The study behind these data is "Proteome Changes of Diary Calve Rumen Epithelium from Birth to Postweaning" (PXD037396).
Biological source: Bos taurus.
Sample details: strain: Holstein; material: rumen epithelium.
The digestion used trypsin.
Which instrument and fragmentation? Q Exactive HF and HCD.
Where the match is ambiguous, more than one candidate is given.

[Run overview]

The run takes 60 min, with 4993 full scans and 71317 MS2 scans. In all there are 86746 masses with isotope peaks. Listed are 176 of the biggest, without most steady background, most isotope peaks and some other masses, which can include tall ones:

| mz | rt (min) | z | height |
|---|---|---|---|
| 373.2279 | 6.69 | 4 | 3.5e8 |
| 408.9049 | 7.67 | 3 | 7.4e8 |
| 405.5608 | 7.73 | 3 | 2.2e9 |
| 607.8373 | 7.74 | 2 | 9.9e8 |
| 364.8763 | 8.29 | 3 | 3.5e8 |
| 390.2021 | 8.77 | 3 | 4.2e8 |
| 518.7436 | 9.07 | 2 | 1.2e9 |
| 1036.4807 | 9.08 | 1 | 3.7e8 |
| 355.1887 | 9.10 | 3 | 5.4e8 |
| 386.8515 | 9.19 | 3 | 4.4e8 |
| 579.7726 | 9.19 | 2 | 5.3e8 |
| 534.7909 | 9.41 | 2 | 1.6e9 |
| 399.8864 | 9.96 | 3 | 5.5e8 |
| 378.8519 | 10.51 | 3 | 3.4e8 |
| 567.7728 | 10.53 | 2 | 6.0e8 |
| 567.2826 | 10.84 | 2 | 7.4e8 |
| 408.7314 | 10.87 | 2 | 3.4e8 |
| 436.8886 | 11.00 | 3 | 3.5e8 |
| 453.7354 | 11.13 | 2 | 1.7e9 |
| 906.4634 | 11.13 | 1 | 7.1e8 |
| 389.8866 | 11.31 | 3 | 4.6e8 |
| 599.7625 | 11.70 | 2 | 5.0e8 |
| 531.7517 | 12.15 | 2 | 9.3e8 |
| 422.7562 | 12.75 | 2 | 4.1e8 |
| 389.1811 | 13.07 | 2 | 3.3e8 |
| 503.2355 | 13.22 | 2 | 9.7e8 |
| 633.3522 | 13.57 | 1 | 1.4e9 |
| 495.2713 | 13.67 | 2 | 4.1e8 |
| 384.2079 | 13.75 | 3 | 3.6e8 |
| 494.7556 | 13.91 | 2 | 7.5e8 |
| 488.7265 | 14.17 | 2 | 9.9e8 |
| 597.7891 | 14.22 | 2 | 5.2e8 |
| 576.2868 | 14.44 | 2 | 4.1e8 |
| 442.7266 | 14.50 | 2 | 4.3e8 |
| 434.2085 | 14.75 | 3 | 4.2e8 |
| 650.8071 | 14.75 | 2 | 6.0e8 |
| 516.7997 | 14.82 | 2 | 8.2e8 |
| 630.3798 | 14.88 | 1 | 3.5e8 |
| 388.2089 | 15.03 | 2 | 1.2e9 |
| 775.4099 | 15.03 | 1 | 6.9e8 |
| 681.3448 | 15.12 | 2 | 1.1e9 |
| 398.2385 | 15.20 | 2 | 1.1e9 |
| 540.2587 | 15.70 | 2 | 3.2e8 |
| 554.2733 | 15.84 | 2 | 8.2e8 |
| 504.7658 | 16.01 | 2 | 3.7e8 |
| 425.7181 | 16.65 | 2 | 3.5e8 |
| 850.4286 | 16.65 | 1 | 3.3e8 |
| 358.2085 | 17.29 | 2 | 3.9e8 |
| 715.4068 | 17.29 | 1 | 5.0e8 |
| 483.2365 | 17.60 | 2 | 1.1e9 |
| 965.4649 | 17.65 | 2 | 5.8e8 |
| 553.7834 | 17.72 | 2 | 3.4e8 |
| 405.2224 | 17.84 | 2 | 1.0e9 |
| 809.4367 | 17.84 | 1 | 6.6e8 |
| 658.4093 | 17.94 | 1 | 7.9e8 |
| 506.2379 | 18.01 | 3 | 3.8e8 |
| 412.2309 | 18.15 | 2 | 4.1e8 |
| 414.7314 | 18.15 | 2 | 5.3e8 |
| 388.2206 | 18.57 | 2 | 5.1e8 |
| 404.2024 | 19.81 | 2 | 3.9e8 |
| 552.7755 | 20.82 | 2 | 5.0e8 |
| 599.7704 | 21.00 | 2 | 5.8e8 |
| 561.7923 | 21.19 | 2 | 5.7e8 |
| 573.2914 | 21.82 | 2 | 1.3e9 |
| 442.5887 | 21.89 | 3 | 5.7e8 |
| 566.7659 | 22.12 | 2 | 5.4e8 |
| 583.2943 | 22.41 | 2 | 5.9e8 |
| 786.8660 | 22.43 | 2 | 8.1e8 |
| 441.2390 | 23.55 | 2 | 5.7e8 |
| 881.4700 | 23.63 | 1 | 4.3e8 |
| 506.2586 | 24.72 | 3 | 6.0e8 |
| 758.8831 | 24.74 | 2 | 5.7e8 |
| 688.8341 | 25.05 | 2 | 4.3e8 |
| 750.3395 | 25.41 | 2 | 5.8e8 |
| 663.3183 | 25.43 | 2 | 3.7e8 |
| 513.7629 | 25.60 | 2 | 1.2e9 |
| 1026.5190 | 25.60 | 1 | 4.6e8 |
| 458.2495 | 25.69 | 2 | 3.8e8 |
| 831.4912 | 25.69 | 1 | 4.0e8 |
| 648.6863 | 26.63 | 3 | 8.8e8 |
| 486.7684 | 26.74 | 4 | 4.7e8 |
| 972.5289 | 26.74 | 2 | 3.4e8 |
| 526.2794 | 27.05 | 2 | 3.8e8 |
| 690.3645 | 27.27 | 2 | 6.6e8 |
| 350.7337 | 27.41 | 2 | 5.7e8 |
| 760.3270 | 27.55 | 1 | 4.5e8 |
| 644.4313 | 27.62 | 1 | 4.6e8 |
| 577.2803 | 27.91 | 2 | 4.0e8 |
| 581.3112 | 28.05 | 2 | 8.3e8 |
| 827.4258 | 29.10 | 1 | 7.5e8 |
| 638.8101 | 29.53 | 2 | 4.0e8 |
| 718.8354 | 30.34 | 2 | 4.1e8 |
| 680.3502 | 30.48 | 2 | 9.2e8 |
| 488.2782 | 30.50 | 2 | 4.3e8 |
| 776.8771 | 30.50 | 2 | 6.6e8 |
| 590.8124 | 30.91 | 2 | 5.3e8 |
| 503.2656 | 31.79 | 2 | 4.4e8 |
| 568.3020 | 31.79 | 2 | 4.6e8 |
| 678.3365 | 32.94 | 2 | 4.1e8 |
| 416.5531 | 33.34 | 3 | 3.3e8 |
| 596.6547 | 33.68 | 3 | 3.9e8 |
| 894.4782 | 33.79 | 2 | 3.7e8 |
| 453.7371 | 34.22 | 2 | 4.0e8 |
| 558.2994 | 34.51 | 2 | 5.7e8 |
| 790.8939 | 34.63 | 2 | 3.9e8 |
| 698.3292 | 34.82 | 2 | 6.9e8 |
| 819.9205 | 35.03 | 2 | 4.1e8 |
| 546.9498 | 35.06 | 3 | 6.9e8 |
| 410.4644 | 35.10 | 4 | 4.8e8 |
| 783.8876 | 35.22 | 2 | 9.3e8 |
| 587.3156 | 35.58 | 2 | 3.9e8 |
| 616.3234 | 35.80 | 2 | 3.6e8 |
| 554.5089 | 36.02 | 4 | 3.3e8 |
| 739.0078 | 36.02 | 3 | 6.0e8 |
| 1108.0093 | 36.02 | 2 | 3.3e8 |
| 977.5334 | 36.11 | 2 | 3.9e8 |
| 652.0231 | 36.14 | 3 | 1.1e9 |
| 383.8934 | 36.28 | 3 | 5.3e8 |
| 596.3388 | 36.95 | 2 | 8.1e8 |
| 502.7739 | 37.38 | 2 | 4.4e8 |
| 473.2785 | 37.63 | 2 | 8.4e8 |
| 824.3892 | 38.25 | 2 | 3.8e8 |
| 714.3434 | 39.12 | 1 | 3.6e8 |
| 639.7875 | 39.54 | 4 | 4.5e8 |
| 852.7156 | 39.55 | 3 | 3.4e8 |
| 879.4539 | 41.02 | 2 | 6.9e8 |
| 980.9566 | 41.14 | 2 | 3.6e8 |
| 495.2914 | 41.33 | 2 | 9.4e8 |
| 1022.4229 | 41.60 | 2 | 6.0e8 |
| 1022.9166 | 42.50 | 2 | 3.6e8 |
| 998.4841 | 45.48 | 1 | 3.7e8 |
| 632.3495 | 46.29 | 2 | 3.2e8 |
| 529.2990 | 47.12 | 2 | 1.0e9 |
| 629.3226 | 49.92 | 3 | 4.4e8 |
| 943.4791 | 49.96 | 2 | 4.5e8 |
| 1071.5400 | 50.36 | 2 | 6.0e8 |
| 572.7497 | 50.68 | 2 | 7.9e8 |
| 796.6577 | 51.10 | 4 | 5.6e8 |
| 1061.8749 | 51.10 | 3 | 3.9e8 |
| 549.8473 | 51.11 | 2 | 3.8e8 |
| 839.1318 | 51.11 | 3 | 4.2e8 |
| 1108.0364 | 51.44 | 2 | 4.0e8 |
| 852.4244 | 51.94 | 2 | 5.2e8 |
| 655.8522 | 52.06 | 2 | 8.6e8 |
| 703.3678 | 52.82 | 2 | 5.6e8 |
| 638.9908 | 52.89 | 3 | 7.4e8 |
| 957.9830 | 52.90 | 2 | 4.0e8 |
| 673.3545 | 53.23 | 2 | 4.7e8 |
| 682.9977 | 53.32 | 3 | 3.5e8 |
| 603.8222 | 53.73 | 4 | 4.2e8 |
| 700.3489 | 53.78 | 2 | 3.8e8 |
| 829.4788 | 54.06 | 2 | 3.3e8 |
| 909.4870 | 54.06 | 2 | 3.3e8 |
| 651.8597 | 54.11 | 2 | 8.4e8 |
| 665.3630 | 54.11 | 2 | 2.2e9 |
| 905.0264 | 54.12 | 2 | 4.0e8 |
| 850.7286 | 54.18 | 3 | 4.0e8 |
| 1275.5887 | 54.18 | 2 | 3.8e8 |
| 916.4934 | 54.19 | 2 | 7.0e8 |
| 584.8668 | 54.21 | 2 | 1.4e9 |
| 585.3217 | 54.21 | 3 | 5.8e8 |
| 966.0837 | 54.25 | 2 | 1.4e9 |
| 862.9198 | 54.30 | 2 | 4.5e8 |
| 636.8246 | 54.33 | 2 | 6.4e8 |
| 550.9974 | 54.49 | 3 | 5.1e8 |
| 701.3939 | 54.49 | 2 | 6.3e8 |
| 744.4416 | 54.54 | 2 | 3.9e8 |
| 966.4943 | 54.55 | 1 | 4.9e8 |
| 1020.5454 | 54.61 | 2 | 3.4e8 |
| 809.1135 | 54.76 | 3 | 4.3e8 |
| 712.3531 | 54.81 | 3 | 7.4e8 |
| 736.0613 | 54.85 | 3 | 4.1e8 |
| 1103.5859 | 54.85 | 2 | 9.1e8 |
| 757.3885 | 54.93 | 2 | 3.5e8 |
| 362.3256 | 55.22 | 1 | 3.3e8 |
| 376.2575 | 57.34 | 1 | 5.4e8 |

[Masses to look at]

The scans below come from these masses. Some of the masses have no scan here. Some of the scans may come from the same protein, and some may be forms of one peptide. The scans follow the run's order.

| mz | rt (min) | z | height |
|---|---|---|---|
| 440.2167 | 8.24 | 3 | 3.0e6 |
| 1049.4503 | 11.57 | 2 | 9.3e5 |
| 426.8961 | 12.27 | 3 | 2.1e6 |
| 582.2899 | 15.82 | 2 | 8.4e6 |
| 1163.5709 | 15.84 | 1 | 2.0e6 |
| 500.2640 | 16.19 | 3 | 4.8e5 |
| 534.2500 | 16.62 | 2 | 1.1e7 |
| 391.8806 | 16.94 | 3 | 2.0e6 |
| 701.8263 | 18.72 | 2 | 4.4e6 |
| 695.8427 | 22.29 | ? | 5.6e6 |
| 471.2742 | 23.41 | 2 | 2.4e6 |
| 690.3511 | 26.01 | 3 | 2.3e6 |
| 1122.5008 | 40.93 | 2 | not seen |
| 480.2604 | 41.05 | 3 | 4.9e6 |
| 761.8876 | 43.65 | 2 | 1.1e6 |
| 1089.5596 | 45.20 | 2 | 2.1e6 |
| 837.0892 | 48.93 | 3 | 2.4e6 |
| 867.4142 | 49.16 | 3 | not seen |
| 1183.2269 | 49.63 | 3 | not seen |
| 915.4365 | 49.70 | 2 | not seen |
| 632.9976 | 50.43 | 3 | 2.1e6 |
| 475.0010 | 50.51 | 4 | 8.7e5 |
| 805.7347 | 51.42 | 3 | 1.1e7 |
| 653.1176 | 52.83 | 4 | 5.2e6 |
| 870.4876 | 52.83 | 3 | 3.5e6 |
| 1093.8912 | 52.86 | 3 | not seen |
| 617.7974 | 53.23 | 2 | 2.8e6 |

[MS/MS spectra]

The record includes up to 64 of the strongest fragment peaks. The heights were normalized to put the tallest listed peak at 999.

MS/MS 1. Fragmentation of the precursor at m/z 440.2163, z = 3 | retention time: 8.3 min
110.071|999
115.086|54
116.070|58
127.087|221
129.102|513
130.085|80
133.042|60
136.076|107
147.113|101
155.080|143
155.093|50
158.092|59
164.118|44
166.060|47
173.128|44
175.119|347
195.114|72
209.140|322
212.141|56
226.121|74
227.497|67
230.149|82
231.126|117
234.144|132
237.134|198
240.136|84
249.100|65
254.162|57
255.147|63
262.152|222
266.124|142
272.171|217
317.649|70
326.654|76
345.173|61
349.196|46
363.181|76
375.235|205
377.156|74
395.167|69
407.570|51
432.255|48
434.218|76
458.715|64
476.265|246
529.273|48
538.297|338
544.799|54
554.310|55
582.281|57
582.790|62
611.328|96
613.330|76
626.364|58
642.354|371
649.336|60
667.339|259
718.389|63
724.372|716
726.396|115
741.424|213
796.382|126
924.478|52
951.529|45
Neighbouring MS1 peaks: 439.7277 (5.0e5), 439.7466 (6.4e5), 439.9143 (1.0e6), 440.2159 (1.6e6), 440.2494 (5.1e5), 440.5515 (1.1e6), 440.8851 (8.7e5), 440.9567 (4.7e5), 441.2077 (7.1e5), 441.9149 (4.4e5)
Best hit: HQEKEEYISR
Est. probability: 0.99
Protein: Golgin A2 (GOLGA2, A0A3Q1LTM9)
Peak labels: H immonium (110.071), y1+ (175.119), y4+ (538.297), y5+ (667.339), y2+ (262.152), y3+ (375.235), b2+ (266.124), y6+ (796.382), Y immonium (136.076), p-H2O+++ (434.218), b5++ (326.654), b3-H2O+ (377.156), b5-H2O++ (317.649), b3+ (395.167), b2-NH3+ (249.100), y5-H2O+ (649.336), y1-NH3+ (158.092), y9-H2O++ (582.281), y7+ (924.478)

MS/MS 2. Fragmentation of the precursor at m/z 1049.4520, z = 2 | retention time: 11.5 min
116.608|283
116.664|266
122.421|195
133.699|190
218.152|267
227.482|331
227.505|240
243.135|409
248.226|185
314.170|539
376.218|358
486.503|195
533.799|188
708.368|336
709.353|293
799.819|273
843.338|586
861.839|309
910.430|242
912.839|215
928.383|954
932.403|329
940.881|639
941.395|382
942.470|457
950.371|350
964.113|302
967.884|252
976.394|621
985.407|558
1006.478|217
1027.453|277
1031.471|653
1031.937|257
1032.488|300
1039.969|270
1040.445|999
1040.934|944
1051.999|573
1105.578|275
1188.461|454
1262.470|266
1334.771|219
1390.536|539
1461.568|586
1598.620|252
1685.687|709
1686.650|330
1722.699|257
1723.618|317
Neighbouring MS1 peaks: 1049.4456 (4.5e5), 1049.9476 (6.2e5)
Best hit: LEAVSHASDTHC(+57.02)GYGDSAAK, carrying a sodium ion in place of a proton (+21.982 Da) at an undetermined site
Est. probability: 0.90
Protein: Adenylyl cyclase-associated protein 1 (CAP1, Q3SYV4)
Peak labels: p-H2O++ (1040.445), y18++ (928.383), p-NH3++ (1040.934), y16+ (1685.687), b18++ (940.881), b19++ (976.394), y14+ (1461.568), y16++ (843.338), b3+ (314.170), y13+ (1390.536), y11+ (1188.461), b2+ (243.135), y4+ (376.218), y9+ (950.371), b7+ (708.368), b16++ (861.839), y15++ (799.819), y2+ (218.152), b16+ (1722.699), y15+ (1598.620), b9+ (910.430)

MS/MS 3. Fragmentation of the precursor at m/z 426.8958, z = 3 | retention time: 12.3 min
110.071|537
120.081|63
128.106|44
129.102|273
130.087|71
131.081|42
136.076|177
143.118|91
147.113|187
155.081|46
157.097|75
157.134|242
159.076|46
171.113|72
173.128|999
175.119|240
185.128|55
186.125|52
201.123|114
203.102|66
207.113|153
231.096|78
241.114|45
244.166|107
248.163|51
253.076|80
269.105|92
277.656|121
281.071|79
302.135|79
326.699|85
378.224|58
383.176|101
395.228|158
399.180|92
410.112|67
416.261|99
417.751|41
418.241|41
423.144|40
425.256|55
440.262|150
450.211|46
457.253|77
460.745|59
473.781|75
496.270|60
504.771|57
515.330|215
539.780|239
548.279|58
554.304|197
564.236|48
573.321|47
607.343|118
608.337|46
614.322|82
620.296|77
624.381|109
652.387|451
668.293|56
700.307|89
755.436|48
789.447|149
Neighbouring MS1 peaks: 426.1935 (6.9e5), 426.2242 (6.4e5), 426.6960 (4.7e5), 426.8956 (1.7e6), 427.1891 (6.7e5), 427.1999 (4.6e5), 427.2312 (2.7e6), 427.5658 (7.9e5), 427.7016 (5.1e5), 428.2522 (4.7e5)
Best hit: TVSAMHHVLQR
Est. probability: 0.99
Protein: Pyridoxal kinase (PDXK, Q0II59)
Peak labels: a2+ (173.128), H immonium (110.071), y5+ (652.387), y1+ (175.119), y9++ (539.780), y4+ (515.330), y6++ (395.228), y6+ (789.447), b2+ (201.123), y3+ (416.261), int(MH) (269.105), y5++ (326.699), y8++ (496.270), y7++ (460.745), int(SA) (159.076), int(MH-CO) (241.114), int(SA-CO) (131.081)

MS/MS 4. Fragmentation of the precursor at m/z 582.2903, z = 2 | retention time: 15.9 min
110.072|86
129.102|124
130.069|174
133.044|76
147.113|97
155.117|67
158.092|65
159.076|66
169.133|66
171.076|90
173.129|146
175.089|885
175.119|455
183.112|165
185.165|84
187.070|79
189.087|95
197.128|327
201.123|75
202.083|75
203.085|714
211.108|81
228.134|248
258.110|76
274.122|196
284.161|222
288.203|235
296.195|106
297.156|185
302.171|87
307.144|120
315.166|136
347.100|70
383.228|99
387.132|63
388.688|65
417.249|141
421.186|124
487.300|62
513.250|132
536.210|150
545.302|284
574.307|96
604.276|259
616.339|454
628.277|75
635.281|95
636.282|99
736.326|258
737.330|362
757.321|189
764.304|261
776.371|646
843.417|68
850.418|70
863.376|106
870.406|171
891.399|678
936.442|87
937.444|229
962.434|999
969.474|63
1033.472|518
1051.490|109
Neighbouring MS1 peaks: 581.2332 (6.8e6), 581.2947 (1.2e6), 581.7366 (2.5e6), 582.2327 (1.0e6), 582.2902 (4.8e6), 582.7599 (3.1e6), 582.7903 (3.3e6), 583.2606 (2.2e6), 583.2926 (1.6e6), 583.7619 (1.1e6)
Best hit: INSITVDNC(+57.02)K
Est. probability: 0.99
Protein: Adenylyl cyclase-associated protein 1 (CAP1, Q3SYV4)
Peak labels: y6+ (736.326), b2+ (228.134), b3-H2O+ (297.156), y4+ (536.210), b3+ (315.166), y1-H2O+ (129.102), y3+ (421.186), y2+ (307.144), y1+ (147.113), y5+ (635.281), y8+ (936.442), b2-NH3+ (211.108), C(cam) immonium (133.044)
Probable second peptide in the scan: MAADC(+57.02)AQELR, charge 2, m/z 582.76; its peaks: y1+ (175.119), b2+ (203.085), b3+ (274.122), y2+ (288.203), y3+ (417.249), y4+ (545.302), y5+ (616.339), y6+ (776.371), y7+ (891.399), y8+ (962.434), y9+ (1033.472)

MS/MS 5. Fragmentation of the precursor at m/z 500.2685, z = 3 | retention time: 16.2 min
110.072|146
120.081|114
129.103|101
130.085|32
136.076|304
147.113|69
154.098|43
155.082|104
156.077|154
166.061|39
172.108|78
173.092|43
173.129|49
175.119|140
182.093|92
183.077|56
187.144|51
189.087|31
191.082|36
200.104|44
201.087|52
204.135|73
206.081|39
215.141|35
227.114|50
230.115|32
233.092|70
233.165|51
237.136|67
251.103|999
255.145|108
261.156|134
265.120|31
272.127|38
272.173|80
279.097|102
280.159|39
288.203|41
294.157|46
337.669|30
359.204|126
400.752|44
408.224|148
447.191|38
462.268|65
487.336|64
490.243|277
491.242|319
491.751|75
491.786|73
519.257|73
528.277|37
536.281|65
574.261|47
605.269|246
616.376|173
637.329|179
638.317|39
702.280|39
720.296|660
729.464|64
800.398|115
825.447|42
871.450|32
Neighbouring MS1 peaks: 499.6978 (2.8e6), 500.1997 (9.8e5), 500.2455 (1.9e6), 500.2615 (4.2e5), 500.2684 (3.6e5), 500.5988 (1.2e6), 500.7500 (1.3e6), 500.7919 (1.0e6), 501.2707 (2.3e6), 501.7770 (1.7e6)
Best hit: VHVNHSPSISTLAH
Est. probability: 0.60
Protein: Calcium-activated chloride channel regulator 2 (CLCA2, A0A3Q1LZW2), if the peptide is right
Peak labels: y1+ (156.077), H immonium (110.072), b2+ (237.136), y2+ (227.114), b5++ (294.157), y8+ (825.447), y5+ (528.277), b6++ (337.669)

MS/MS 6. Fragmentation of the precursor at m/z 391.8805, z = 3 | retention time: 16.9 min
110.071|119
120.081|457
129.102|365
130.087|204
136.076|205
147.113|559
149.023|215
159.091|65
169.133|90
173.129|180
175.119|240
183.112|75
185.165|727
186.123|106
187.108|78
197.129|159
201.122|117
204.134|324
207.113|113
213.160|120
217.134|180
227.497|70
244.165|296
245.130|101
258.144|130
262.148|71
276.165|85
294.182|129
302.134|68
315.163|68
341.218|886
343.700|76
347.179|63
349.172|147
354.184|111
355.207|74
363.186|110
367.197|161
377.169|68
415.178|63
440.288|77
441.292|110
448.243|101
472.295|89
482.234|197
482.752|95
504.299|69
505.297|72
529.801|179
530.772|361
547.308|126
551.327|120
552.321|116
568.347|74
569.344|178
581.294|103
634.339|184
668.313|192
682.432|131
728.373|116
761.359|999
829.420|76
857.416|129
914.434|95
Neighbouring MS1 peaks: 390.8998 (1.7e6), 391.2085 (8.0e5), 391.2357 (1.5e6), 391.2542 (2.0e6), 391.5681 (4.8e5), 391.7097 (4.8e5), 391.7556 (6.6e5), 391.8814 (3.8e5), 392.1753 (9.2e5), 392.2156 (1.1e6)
Best hit: QKMDPKELGK
Est. probability: 0.20
Competing matches: QLVESDANGLK, probability 0.05
Peak labels (best match): y1+ (147.113), b2-H2O++ (120.081), y1-H2O+ (129.102), y2+ (204.134), y1-NH3+ (130.087), b7+ (857.416), b6+ (728.373), y2-H2O+ (186.123), y2-NH3+ (187.108), a7+ (829.420)

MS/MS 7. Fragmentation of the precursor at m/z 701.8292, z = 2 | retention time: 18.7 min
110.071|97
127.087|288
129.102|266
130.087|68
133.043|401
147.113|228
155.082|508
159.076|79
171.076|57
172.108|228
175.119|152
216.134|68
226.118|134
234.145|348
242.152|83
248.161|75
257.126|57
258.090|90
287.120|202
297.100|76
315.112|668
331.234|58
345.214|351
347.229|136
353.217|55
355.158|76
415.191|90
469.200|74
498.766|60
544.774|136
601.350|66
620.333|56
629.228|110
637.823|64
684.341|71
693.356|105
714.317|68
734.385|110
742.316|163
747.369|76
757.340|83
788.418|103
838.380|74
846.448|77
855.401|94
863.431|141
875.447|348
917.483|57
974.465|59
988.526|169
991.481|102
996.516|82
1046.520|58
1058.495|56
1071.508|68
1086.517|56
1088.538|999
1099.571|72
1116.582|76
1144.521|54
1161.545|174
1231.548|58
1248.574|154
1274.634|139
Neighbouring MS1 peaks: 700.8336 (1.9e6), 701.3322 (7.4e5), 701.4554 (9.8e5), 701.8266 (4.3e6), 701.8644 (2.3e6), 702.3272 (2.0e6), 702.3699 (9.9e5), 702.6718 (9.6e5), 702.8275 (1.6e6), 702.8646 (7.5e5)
Best hit: GPC(+57.02)PQENC(+57.02)IISK
Est. probability: 0.99
Protein: Calcium-activated chloride channel regulator 2 (CLCA2, A0A3Q1LZW2)
Peak labels: y9+ (1088.538), b3+ (315.112), b2+ (155.082), C(cam) immonium (133.043), y2+ (234.145), a2+ (127.087), y1-H2O+ (129.102), y1+ (147.113), a3+ (287.120), int(PQENC(+57.02)I) (742.316), y10+ (1248.574), y7+ (863.431), y3+ (347.229), y9++ (544.774), int(PQ) (226.118), y6+ (734.385), y8+ (991.481), int(PC(+57.02)) (258.090), b3-H2O+ (297.100), y1-NH3+ (130.087), y2-H2O+ (216.134), y9-NH3+ (1071.508), y8-NH3+ (974.465), y10-NH3+ (1231.548)
Probable second peptide in the scan: TGQQLSSDQLPTK, charge 2, m/z 701.86; its peaks: b2+ (159.076), y2+ (248.161), y3+ (345.214), b4+ (415.191), y7+ (788.418), y8+ (875.447), y9+ (988.526)

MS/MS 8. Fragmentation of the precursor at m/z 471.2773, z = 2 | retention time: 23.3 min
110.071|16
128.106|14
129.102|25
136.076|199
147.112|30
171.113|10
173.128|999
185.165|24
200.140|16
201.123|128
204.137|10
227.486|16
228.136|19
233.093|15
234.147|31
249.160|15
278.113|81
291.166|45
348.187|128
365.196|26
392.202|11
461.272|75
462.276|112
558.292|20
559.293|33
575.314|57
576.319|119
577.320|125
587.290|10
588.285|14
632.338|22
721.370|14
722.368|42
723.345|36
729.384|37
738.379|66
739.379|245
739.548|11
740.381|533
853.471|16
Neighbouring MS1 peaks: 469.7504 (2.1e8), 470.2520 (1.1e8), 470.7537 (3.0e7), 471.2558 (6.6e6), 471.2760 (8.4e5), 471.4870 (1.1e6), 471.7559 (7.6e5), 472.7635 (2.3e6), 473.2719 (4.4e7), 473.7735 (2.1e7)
Best hit: SLHKKGSGK
Est. probability: 0.50
Protein: V(D)J recombination-activating protein 2 (RAG2, F6RRL6), if the peptide is right
Peak labels: a2+ (173.128), b2+ (201.123), y4+ (348.187), p-H2O++ (462.276), y3+ (291.166), y1+ (147.112), y1-H2O+ (129.102), H immonium (110.071), y2+ (204.137)

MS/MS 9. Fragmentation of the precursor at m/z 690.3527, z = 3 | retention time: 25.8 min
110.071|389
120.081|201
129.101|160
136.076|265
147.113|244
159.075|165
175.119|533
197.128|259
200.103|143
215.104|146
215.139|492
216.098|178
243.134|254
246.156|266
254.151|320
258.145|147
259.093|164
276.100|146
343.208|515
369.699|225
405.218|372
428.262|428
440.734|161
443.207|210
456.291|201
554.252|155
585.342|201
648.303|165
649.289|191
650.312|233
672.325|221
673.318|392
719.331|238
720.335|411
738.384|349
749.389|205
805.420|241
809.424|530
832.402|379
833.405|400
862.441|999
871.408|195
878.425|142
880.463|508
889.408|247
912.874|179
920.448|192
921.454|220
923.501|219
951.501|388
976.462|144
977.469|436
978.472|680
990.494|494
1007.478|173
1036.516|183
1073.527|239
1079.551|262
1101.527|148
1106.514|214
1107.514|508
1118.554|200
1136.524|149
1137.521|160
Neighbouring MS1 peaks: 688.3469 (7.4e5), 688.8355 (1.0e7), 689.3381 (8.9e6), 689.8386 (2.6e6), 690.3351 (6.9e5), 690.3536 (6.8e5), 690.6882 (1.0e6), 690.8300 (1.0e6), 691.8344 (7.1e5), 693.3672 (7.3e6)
Best hit: RGPEAVGAAAAQQGGYEIPAR
Est. probability: 0.99
Protein: Kinesin light chain 3 (KLC3, Q2TBQ9)
Peak labels: y8+ (862.441), y1+ (175.119), b9+ (809.424), y3+ (343.208), b10+ (880.463), y9+ (990.494), b11+ (951.501), b9++ (405.218), b8+ (738.384), y2+ (246.156), Y immonium (136.076), b12+ (1079.551), y7+ (805.420), b8++ (369.699), a11+ (923.501), y4+ (456.291), y5+ (585.342), y10+ (1118.554), b10++ (440.734), y10-NH3+ (1101.527), int(GAA) (200.103)

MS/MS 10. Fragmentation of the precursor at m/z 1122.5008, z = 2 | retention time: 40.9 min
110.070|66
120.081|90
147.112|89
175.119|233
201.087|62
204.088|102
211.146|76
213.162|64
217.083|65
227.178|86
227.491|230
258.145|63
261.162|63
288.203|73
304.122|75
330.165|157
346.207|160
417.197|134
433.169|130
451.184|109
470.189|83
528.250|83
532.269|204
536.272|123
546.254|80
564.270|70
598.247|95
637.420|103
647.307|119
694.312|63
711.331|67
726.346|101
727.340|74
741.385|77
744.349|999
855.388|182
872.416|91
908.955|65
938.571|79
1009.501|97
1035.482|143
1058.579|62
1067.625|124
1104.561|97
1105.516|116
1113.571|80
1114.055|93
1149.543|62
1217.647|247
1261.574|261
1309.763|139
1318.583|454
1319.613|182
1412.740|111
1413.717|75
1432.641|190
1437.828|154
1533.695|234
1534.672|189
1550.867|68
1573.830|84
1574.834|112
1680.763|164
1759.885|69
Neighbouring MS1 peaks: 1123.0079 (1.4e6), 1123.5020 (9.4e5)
Best hit: FSSELFTNGPEYQPDGEAQK
Est. probability: 0.99
Protein: Calcium-activated chloride channel regulator 2 (CLCA2, A0A3Q1LZW2)
Peak labels: y7+ (744.349), y12+ (1318.583), y11+ (1261.574), y14+ (1533.695), y5+ (532.269), y13+ (1432.641), y8-NH3+ (855.388), y15+ (1680.763), y3+ (346.207), int(SEL) (330.165), y9+ (1035.482), int(SSEL) (417.197), b4-H2O+ (433.169), a5+ (536.272), y6+ (647.307), b4+ (451.184), y7-H2O+ (726.346), int(PDGEAQ) (598.247), y8+ (872.416), F immonium (120.081), y1+ (147.112), int(PDGEA) (470.189), b5-H2O+ (546.254), y7-NH3+ (727.340), b5+ (564.270), b6+ (711.331), int(SE) (217.083), y2-NH3+ (258.145), int(LF) (261.162), int(EA) (201.087)

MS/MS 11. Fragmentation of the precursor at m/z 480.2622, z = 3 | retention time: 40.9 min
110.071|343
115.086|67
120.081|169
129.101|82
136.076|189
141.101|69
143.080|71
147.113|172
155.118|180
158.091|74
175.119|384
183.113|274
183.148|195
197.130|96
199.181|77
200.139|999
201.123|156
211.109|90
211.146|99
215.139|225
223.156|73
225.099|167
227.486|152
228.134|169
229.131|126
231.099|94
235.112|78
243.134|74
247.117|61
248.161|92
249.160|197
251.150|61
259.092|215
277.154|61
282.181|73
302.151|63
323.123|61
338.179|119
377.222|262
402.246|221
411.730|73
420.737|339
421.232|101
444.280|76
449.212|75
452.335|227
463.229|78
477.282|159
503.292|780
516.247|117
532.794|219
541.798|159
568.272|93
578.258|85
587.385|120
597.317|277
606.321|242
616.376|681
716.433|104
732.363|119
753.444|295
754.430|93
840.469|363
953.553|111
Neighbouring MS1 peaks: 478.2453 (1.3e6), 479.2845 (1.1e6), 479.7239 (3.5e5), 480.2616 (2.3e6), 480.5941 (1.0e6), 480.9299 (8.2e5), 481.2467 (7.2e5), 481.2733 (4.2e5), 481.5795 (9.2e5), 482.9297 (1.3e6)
Best hit: NLEELSHLTGGLR
Est. probability: 0.99
Protein: Calcium-activated chloride channel regulator 2 (CLCA2, A0A3Q1LZW2)
Peak labels: a2+ (200.139), y5+ (503.292), y6+ (616.376), y1+ (175.119), y8+ (840.469), H immonium (110.071), y8++ (420.737), y7+ (753.444), y11-H2O++ (597.317), int(LS-H2O) (183.113), y7++ (377.222), y11++ (606.321), int(LT) (215.139), y4+ (402.246), y10-H2O++ (532.794), int(EE) (259.092), b2+ (228.134), int(SH) (225.099), y10++ (541.798), y9++ (477.282), int(LS) (201.123), int(LSH) (338.179), y9+ (953.553), int(LT-H2O) (197.130), int(EE-CO) (231.099), b2-NH3+ (211.109), y1-NH3+ (158.091), int(LE) (243.134), y8-H2O++ (411.730), int(HL-CO) (223.156), int(HL) (251.150)

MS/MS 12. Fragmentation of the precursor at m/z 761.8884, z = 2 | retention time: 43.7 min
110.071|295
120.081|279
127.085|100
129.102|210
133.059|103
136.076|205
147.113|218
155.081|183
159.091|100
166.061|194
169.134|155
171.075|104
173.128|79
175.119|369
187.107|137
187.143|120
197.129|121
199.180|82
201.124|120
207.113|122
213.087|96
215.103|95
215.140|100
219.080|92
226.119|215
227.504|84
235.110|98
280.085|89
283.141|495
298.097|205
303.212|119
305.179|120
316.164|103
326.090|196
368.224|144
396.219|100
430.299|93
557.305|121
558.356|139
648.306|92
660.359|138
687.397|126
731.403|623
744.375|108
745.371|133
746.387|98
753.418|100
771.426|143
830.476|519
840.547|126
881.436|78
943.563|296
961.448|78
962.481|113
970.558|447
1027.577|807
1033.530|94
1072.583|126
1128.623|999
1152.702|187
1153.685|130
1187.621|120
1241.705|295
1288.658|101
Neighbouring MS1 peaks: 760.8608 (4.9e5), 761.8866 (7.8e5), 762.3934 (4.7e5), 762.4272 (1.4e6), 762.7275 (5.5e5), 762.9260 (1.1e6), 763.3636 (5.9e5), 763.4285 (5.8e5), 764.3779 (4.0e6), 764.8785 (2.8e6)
Best hit: FSTDELVAEVEKR
Est. probability: 0.99
Protein: Clathrin heavy chain 1 (CLTC, P49951)
Peak labels: y6+ (731.403), y7+ (830.476), y1+ (175.119), y8+ (943.563), F immonium (120.081), y5+ (660.359), y9+ (1072.583), a2+ (207.113), y10+ (1187.621), y2+ (303.212), y11+ (1288.658), b2+ (235.110)

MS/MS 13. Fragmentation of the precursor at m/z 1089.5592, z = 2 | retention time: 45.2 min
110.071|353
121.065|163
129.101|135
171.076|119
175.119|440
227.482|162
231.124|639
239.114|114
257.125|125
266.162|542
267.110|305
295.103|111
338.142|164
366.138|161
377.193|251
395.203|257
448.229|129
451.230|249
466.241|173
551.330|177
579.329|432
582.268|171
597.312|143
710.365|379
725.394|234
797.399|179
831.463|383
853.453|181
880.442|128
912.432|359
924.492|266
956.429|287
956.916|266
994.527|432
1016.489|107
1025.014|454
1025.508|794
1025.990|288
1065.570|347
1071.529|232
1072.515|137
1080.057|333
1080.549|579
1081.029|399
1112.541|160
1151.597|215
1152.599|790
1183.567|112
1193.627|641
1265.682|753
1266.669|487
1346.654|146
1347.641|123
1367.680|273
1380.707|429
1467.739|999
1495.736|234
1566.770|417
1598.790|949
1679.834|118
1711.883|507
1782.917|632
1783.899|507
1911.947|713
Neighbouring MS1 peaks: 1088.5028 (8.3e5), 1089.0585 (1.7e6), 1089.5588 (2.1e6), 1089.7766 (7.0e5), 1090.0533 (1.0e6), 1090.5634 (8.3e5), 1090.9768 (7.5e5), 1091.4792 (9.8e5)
Best hit: KHEALMSDLSAYGSSIQALR selected as M+1
Est. probability: 0.90
Protein: Spectrin alpha chain, non-erythrocytic 1 (SPTAN1, A0A3Q1N827)
Peak labels: y14+ (1467.739), y15+ (1598.790), b9+ (1025.508), y11+ (1152.599), y12+ (1265.682), y18+ (1911.947), y17+ (1782.917), p-NH3++ (1080.549), b2+ (266.162), y16+ (1711.883), y19++ (1025.014), y1+ (175.119), b5+ (579.329), y9+ (994.527), y13+ (1380.707), y8+ (831.463), b6+ (710.365), b8+ (912.432), H immonium (110.071), y10+ (1065.570), p-H2O++ (1080.057), int(HE) (267.110), b3+ (395.203), b3-H2O+ (377.193), int(HEAL) (451.230), b7+ (797.399), a5+ (551.330), b4+ (466.241), b10+ (1112.541), b12+ (1346.654), b4-H2O+ (448.229), int(HE-CO) (239.114), b11+ (1183.567), y19-NH3++ (1016.489)

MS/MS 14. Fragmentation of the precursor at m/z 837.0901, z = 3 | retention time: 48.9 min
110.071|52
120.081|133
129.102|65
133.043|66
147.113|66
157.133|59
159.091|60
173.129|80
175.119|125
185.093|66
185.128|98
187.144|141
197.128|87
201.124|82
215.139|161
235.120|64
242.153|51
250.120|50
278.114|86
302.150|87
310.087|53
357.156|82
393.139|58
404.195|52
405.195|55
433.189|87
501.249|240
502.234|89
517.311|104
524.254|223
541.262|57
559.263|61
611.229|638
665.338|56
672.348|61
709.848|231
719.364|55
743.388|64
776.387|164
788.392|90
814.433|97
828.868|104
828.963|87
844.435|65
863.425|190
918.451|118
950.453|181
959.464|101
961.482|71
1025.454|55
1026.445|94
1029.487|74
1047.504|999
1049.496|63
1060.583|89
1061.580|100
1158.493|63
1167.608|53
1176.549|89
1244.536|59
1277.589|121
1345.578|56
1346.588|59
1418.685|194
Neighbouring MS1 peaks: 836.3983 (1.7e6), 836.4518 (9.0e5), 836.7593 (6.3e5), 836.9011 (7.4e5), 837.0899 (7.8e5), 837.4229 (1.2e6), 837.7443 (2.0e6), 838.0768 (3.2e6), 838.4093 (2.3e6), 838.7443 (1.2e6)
Best hit: ISSGGSFSVLGVPAGPHPDVFPPC(+57.02)K
Est. probability: 0.90
Protein: Calcium-activated chloride channel regulator 2 (CLCA2, A0A3Q1LZW2)
Peak labels: y4+ (501.249), y13++ (709.848), y13+ (1418.685), F immonium (120.081), y8+ (959.464), y10-NH3+ (1176.549), b2+ (201.124), a2+ (173.129), C(cam) immonium (133.043), y1+ (147.113), y1-H2O+ (129.102), y16++ (844.435), y3+ (404.195), H immonium (110.071)

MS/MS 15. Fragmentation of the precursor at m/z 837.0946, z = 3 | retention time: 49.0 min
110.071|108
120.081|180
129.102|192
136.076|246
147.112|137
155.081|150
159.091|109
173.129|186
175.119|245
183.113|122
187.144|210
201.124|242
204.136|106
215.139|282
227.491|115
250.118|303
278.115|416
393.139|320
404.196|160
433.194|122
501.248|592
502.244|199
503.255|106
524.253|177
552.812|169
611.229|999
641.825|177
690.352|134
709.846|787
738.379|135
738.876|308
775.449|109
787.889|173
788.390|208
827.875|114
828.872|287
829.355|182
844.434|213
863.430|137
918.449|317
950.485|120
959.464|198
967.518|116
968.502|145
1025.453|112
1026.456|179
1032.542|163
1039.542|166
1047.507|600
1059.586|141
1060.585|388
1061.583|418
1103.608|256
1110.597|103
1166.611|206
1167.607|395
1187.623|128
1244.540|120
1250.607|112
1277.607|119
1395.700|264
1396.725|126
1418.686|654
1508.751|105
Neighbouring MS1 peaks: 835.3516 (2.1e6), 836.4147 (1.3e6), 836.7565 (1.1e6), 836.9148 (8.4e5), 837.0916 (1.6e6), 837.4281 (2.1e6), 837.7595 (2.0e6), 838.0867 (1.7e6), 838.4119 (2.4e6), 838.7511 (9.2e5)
The same precursor as scan 14 and at about the same time. Recurring here: scan 14's b2+, y1+, y3+, y4+, y8+, y13+, y13++ and y16++.
Best hit: ISSGGSFSVLGVPAGPHPDVFPPC(+57.02)K
Est. probability: 0.90
Protein: Calcium-activated chloride channel regulator 2 (CLCA2, A0A3Q1LZW2)
Peak labels: y13++ (709.846), y13+ (1418.686), y4+ (501.248), b2+ (201.124), y16++ (844.434), y15++ M+1 (788.390), y8+ (959.464), y1-H2O+ (129.102), a2+ (173.129), F immonium (120.081), y15++ (787.889), y3+ (404.196), y1+ (147.112), b2-H2O+ (183.113), y11+ (1250.607), H immonium (110.071)

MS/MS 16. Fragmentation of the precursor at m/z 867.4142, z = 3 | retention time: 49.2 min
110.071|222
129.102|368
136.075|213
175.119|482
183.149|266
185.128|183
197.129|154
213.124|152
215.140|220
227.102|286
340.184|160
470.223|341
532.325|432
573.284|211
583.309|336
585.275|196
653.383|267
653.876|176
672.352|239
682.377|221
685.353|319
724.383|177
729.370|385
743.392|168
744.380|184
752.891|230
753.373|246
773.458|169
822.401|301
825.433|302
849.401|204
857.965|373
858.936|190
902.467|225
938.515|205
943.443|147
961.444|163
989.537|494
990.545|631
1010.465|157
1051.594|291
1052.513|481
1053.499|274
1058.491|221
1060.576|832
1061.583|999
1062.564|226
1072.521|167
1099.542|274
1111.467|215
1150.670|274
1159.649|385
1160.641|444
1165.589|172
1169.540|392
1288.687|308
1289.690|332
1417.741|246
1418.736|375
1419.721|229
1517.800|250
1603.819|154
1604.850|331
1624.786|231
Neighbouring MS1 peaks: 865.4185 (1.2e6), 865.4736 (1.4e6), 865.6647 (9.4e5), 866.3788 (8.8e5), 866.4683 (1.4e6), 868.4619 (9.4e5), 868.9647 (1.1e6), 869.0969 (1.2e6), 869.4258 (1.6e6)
Best hit: EIQNPQEHPGLGSNPC(+57.02)IPFFYR
Est. probability: 0.60
Protein: Golgin A2 (GOLGA2, A0A3Q1LTM9), if the peptide is right
Peak labels: y1+ (175.119), y5+ (729.370), y6-NH3+ (825.433), y8+ (1099.542), y14+ (1624.786), H immonium (110.071), b19++ (1058.491), a2+ (215.140), Y immonium (136.075)
Probable second peptide in the scan: KSVEEVASEIQPFLR, charge 2, m/z 866.47; its peaks: y4+ (532.325), b5+ (573.284), b6+ (672.352), b7+ (743.392), y8+ (989.537), y9+ (1060.576), y10+ (1159.649), y11+ (1288.687), y14+ (1603.819)

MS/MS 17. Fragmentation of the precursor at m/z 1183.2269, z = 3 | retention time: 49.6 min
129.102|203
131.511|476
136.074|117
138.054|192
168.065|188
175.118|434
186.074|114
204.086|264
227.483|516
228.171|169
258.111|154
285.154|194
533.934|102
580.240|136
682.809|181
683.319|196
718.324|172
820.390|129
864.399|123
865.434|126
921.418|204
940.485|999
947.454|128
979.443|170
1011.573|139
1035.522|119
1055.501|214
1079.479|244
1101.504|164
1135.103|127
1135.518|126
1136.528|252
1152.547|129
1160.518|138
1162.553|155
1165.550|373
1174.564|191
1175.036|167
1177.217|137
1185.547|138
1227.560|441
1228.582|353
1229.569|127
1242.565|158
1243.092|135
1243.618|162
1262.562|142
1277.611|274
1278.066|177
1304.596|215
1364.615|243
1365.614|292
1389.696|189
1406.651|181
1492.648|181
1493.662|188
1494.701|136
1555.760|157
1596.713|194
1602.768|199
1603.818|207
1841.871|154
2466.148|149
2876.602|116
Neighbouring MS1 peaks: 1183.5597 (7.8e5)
Best hit: VKQESYEKAN(+0.98)VIVTDWYGAHGDDPYTLQYR selected as M+1
Est. probability: 0.90
Protein: Calcium-activated chloride channel regulator 2 (CLCA2, A0A3Q1LZW2)
Peak labels: y7+ (940.485), y10+ (1227.560), y1+ (175.118), y11+ M+1 (1365.614), b11+ (1277.611), y11+ (1364.615), y8+ (1055.501), y15++ (921.418), b28-NH3++ (1596.713), y13+ M+1 (1493.662), y24++ (1406.651), y11++ (682.809), y13+ (1492.648), y22++ (1278.066), y12++ (718.324), b2+ (228.171), y21++ (1242.565), y21-H2O+ (2466.148), p-NH3+++ (1177.217), y19++ (1135.518), b7+ (864.399), Y immonium (136.074)

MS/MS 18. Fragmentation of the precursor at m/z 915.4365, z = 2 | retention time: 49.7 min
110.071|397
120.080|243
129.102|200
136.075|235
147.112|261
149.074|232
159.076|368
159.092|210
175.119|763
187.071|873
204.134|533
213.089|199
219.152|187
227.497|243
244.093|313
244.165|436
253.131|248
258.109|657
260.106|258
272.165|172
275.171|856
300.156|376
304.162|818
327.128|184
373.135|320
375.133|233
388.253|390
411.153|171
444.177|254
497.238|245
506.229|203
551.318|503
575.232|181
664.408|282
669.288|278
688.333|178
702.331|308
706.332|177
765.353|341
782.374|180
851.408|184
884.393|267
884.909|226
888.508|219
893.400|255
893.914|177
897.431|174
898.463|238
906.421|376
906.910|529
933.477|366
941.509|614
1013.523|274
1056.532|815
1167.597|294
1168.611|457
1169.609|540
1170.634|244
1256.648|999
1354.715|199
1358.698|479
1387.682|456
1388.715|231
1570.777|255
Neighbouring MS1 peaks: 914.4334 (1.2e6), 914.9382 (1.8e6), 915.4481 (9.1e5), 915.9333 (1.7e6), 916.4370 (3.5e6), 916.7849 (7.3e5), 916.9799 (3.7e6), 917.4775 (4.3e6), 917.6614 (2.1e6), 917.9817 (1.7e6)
Best hit: MQDTSVSFGYQLDLPK selected as M+1
Est. probability: 0.35
Competing matches: MQDTSVSFGYQ(+0.98)LDLPK, probability 0.10
Protein: Mitochondrial import receptor subunit TOM40 homolog (TOMM40, Q1LZB5), if the peptide is right
Peak labels (best match): y2+ (244.165), p-NH3++ (906.421), y10+ (1167.597), y1+ (147.112), b2+ (260.106), F immonium (120.080), Y immonium (136.075), b3+ (375.133), y1-H2O+ (129.102)

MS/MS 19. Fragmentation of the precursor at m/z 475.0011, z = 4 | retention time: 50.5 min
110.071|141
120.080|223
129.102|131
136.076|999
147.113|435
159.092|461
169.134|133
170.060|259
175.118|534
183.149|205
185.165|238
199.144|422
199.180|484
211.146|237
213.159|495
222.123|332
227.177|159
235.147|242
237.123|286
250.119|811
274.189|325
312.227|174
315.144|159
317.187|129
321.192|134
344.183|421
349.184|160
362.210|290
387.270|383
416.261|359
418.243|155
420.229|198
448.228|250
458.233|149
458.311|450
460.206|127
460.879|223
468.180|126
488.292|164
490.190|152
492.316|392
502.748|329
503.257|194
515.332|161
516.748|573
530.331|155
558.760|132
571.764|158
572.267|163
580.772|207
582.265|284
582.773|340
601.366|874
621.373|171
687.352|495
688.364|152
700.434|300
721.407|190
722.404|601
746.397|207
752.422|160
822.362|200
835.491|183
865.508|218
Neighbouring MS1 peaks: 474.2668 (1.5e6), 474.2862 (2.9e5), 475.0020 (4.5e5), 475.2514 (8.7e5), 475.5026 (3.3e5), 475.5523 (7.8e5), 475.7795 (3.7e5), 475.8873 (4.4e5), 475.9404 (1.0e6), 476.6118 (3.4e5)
Best hit: DSTHFPHPLMIYAIVR
Est. probability: 0.99
Protein: Calcium-activated chloride channel regulator 2 (CLCA2, A0A3Q1LZW2)
Peak labels: Y immonium (136.076), b9++ (516.748), y1+ (175.118), y4+ (458.311), y3+ (387.270), y2+ (274.189), b10++ (582.265), F immonium (120.080), y7+ (865.508), b7+ (822.362), y5+ (621.373), H immonium (110.071), b8++ (460.206)

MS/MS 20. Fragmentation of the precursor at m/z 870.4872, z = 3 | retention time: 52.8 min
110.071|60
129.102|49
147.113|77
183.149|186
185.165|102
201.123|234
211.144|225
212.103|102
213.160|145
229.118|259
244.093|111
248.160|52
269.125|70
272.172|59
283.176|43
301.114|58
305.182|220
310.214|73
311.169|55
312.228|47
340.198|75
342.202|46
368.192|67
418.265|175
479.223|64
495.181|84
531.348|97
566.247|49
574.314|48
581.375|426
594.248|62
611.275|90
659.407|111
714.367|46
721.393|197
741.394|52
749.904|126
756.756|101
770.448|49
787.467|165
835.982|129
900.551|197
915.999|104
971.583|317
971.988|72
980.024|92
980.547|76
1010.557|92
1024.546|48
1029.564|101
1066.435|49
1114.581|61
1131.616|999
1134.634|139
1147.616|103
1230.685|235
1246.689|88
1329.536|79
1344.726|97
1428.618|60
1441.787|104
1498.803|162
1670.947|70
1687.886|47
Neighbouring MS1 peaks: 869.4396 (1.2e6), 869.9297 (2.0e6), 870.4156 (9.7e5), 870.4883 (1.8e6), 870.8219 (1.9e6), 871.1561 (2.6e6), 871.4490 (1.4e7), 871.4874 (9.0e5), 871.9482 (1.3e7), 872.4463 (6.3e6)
Best hit: DLLPLVQC(+57.02)PTLIVHGEKDPLVPR
Est. probability: 0.99
Protein: Biphenyl hydrolase like (BPHL, F1MFG7)
Peak labels: y5+ (581.375), b2+ (229.118), a2+ (201.123), y20++ (1134.634), y15++ (835.982), y16++ (915.999), y10+ (1147.616), y20+++ (756.756), y18++ (1029.564), y17++ (980.024), y9+ (1010.557), y11+ (1246.689), int(PLV) (310.214), y15+ (1670.947), H immonium (110.071), y2+ (272.172), y10++ (574.314), b3+ (342.202)
Probable second peptide in the scan: DQGPNVC(+57.02)ALQQILGTK, charge 2, m/z 871.45; its peaks: y1+ (147.113), b2+ (244.093), y2+ (248.160), b3+ (301.114), y3+ (305.182), y4+ (418.265), y5+ (531.348), b6+ (611.275), y6+ (659.407), y7+ (787.467), y8+ (900.551), y9+ (971.583), y10+ (1131.616), y11+ (1230.685), y12+ (1344.726), y13+ (1441.787), y14+ (1498.803)

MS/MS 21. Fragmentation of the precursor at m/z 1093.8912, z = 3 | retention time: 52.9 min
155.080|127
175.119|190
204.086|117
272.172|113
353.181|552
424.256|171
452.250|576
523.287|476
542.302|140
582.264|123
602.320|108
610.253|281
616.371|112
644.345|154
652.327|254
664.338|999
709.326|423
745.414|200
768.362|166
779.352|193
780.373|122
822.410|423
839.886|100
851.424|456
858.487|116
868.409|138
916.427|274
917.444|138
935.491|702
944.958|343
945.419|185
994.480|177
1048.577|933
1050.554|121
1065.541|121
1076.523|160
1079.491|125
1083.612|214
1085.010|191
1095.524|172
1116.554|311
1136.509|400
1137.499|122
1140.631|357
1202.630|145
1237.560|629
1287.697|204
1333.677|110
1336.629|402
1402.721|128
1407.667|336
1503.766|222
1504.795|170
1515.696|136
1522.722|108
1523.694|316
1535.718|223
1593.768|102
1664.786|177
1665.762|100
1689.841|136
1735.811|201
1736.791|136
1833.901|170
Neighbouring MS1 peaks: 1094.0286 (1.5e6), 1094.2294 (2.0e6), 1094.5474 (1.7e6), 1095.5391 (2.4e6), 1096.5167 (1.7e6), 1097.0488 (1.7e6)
Best hit: TGGGEHAVLLLPGMLGSGETDFGPQIENLNKK
Est. probability: 0.99
Protein: Biphenyl hydrolase like (BPHL, F1MFG7)
Peak labels: b11+ (1048.577), b10+ (935.491), b9+ (822.410), b8+ (709.326), y10+ (1140.631), y21++ (1116.554), b7+ (610.253), y13+ (1503.766), y9+ (1083.612), y11+ (1287.697), y6+ (745.414), y17+ (1833.901), y11++ (644.345), b13+ (1202.630), y9++ (542.302), y17++ (917.444), y15+ (1689.841), y12+ (1402.721), y7+ (858.487), y5+ (616.371), b14+ (1333.677)

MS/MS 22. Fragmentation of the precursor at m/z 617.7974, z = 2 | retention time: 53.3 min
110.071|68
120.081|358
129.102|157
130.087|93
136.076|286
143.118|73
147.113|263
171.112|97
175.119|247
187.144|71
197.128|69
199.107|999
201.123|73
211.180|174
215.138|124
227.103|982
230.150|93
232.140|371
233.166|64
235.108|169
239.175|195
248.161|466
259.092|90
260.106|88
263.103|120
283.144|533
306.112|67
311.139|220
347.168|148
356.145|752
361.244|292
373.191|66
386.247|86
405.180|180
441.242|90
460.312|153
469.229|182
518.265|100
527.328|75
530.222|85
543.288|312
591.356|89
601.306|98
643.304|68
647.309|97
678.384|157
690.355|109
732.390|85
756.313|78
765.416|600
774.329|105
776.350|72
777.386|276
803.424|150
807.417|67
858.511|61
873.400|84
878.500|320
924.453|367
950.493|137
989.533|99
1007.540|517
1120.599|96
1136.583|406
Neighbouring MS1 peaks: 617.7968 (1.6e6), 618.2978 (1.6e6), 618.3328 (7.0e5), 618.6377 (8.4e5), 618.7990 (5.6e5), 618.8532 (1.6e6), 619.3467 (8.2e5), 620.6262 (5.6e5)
Best hit: YFFSFPVN(+0.98)GR
Est. probability: 0.99
Protein: Calcium-activated chloride channel regulator 2 (CLCA2, A0A3Q1LZW2)
Peak labels: a2+ (283.144), y2+ (232.140), y8+ (924.453), F immonium (120.081), y5+ (543.288), Y immonium (136.076), y7+ (777.386), y1+ (175.119), b2+ (311.139), y3+ (347.168), y6+ (690.355)

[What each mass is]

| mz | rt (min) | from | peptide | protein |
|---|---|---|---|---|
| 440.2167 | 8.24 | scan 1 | HQEKEEYISR | GOLGA2 |
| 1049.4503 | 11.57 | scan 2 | LEAVSHASDTHC(+57.02)GYGDSAAK with a sodium ion in place of a proton (+21.982 Da) (unlocalised) | CAP1 |
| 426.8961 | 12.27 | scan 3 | TVSAMHHVLQR | PDXK |
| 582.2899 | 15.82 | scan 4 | INSITVDNC(+57.02)K | CAP1 |
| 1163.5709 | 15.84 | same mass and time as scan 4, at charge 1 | INSITVDNC(+57.02)K | CAP1 |
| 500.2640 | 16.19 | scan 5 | VHVNHSPSISTLAH (uncertain) | CLCA2, if the peptide is right |
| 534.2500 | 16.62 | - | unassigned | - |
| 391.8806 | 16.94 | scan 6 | QKMDPKELGK (only a guess) | - |
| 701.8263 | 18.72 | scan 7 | GPC(+57.02)PQENC(+57.02)IISK | CLCA2 |
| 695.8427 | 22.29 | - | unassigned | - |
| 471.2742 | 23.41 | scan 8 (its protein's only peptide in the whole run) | SLHKKGSGK (uncertain) | RAG2, if the peptide is right (rests on one peptide) |
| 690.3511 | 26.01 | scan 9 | RGPEAVGAAAAQQGGYEIPAR | KLC3 |
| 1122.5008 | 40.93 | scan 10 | FSSELFTNGPEYQPDGEAQK | CLCA2 |
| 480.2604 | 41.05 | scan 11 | NLEELSHLTGGLR | CLCA2 |
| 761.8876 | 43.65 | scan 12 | FSTDELVAEVEKR | CLTC |
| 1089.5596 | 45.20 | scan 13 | KHEALMSDLSAYGSSIQALR selected as M+1 | SPTAN1 |
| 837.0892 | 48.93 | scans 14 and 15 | ISSGGSFSVLGVPAGPHPDVFPPC(+57.02)K | CLCA2 |
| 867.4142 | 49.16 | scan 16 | EIQNPQEHPGLGSNPC(+57.02)IPFFYR (uncertain) | GOLGA2, if the peptide is right |
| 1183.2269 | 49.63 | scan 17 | VKQESYEKAN(+0.98)VIVTDWYGAHGDDPYTLQYR selected as M+1 | CLCA2 |
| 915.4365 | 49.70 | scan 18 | MQDTSVSFGYQLDLPK selected as M+1 (only a guess) | TOMM40, if the peptide is right |
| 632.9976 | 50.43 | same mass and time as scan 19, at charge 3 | DSTHFPHPLMIYAIVR | CLCA2 |
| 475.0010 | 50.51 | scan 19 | DSTHFPHPLMIYAIVR | CLCA2 |
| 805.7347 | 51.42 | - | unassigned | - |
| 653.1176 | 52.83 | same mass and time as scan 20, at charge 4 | DLLPLVQC(+57.02)PTLIVHGEKDPLVPR | BPHL |
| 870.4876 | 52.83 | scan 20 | DLLPLVQC(+57.02)PTLIVHGEKDPLVPR | BPHL |
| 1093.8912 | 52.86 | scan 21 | TGGGEHAVLLLPGMLGSGETDFGPQIENLNKK | BPHL |
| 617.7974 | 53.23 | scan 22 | YFFSFPVN(+0.98)GR | CLCA2 |

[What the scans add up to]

- Scans 2 and 4: 2 peptides of Adenylyl cyclase-associated protein 1 (CAP1, Q3SYV4). These scans cover residues 18-37 and 364-373 of its 472 residues.
- Scans 7, 10, 11, 14, 15, 17, 19 and 22: 7 peptides of Calcium-activated chloride channel regulator 2 (CLCA2, A0A3Q1LZW2). These scans cover residues 180-209, 288-299, 531-543, 693-708, 754-763, 823-847 and 918-937 of its 1022 residues. Scan 5 may belong here too.
- Scans 20 and 21: 2 peptides of Biphenyl hydrolase like (BPHL, F1MFG7). These scans cover residues 68-99 and 239-261 of its 303 residues.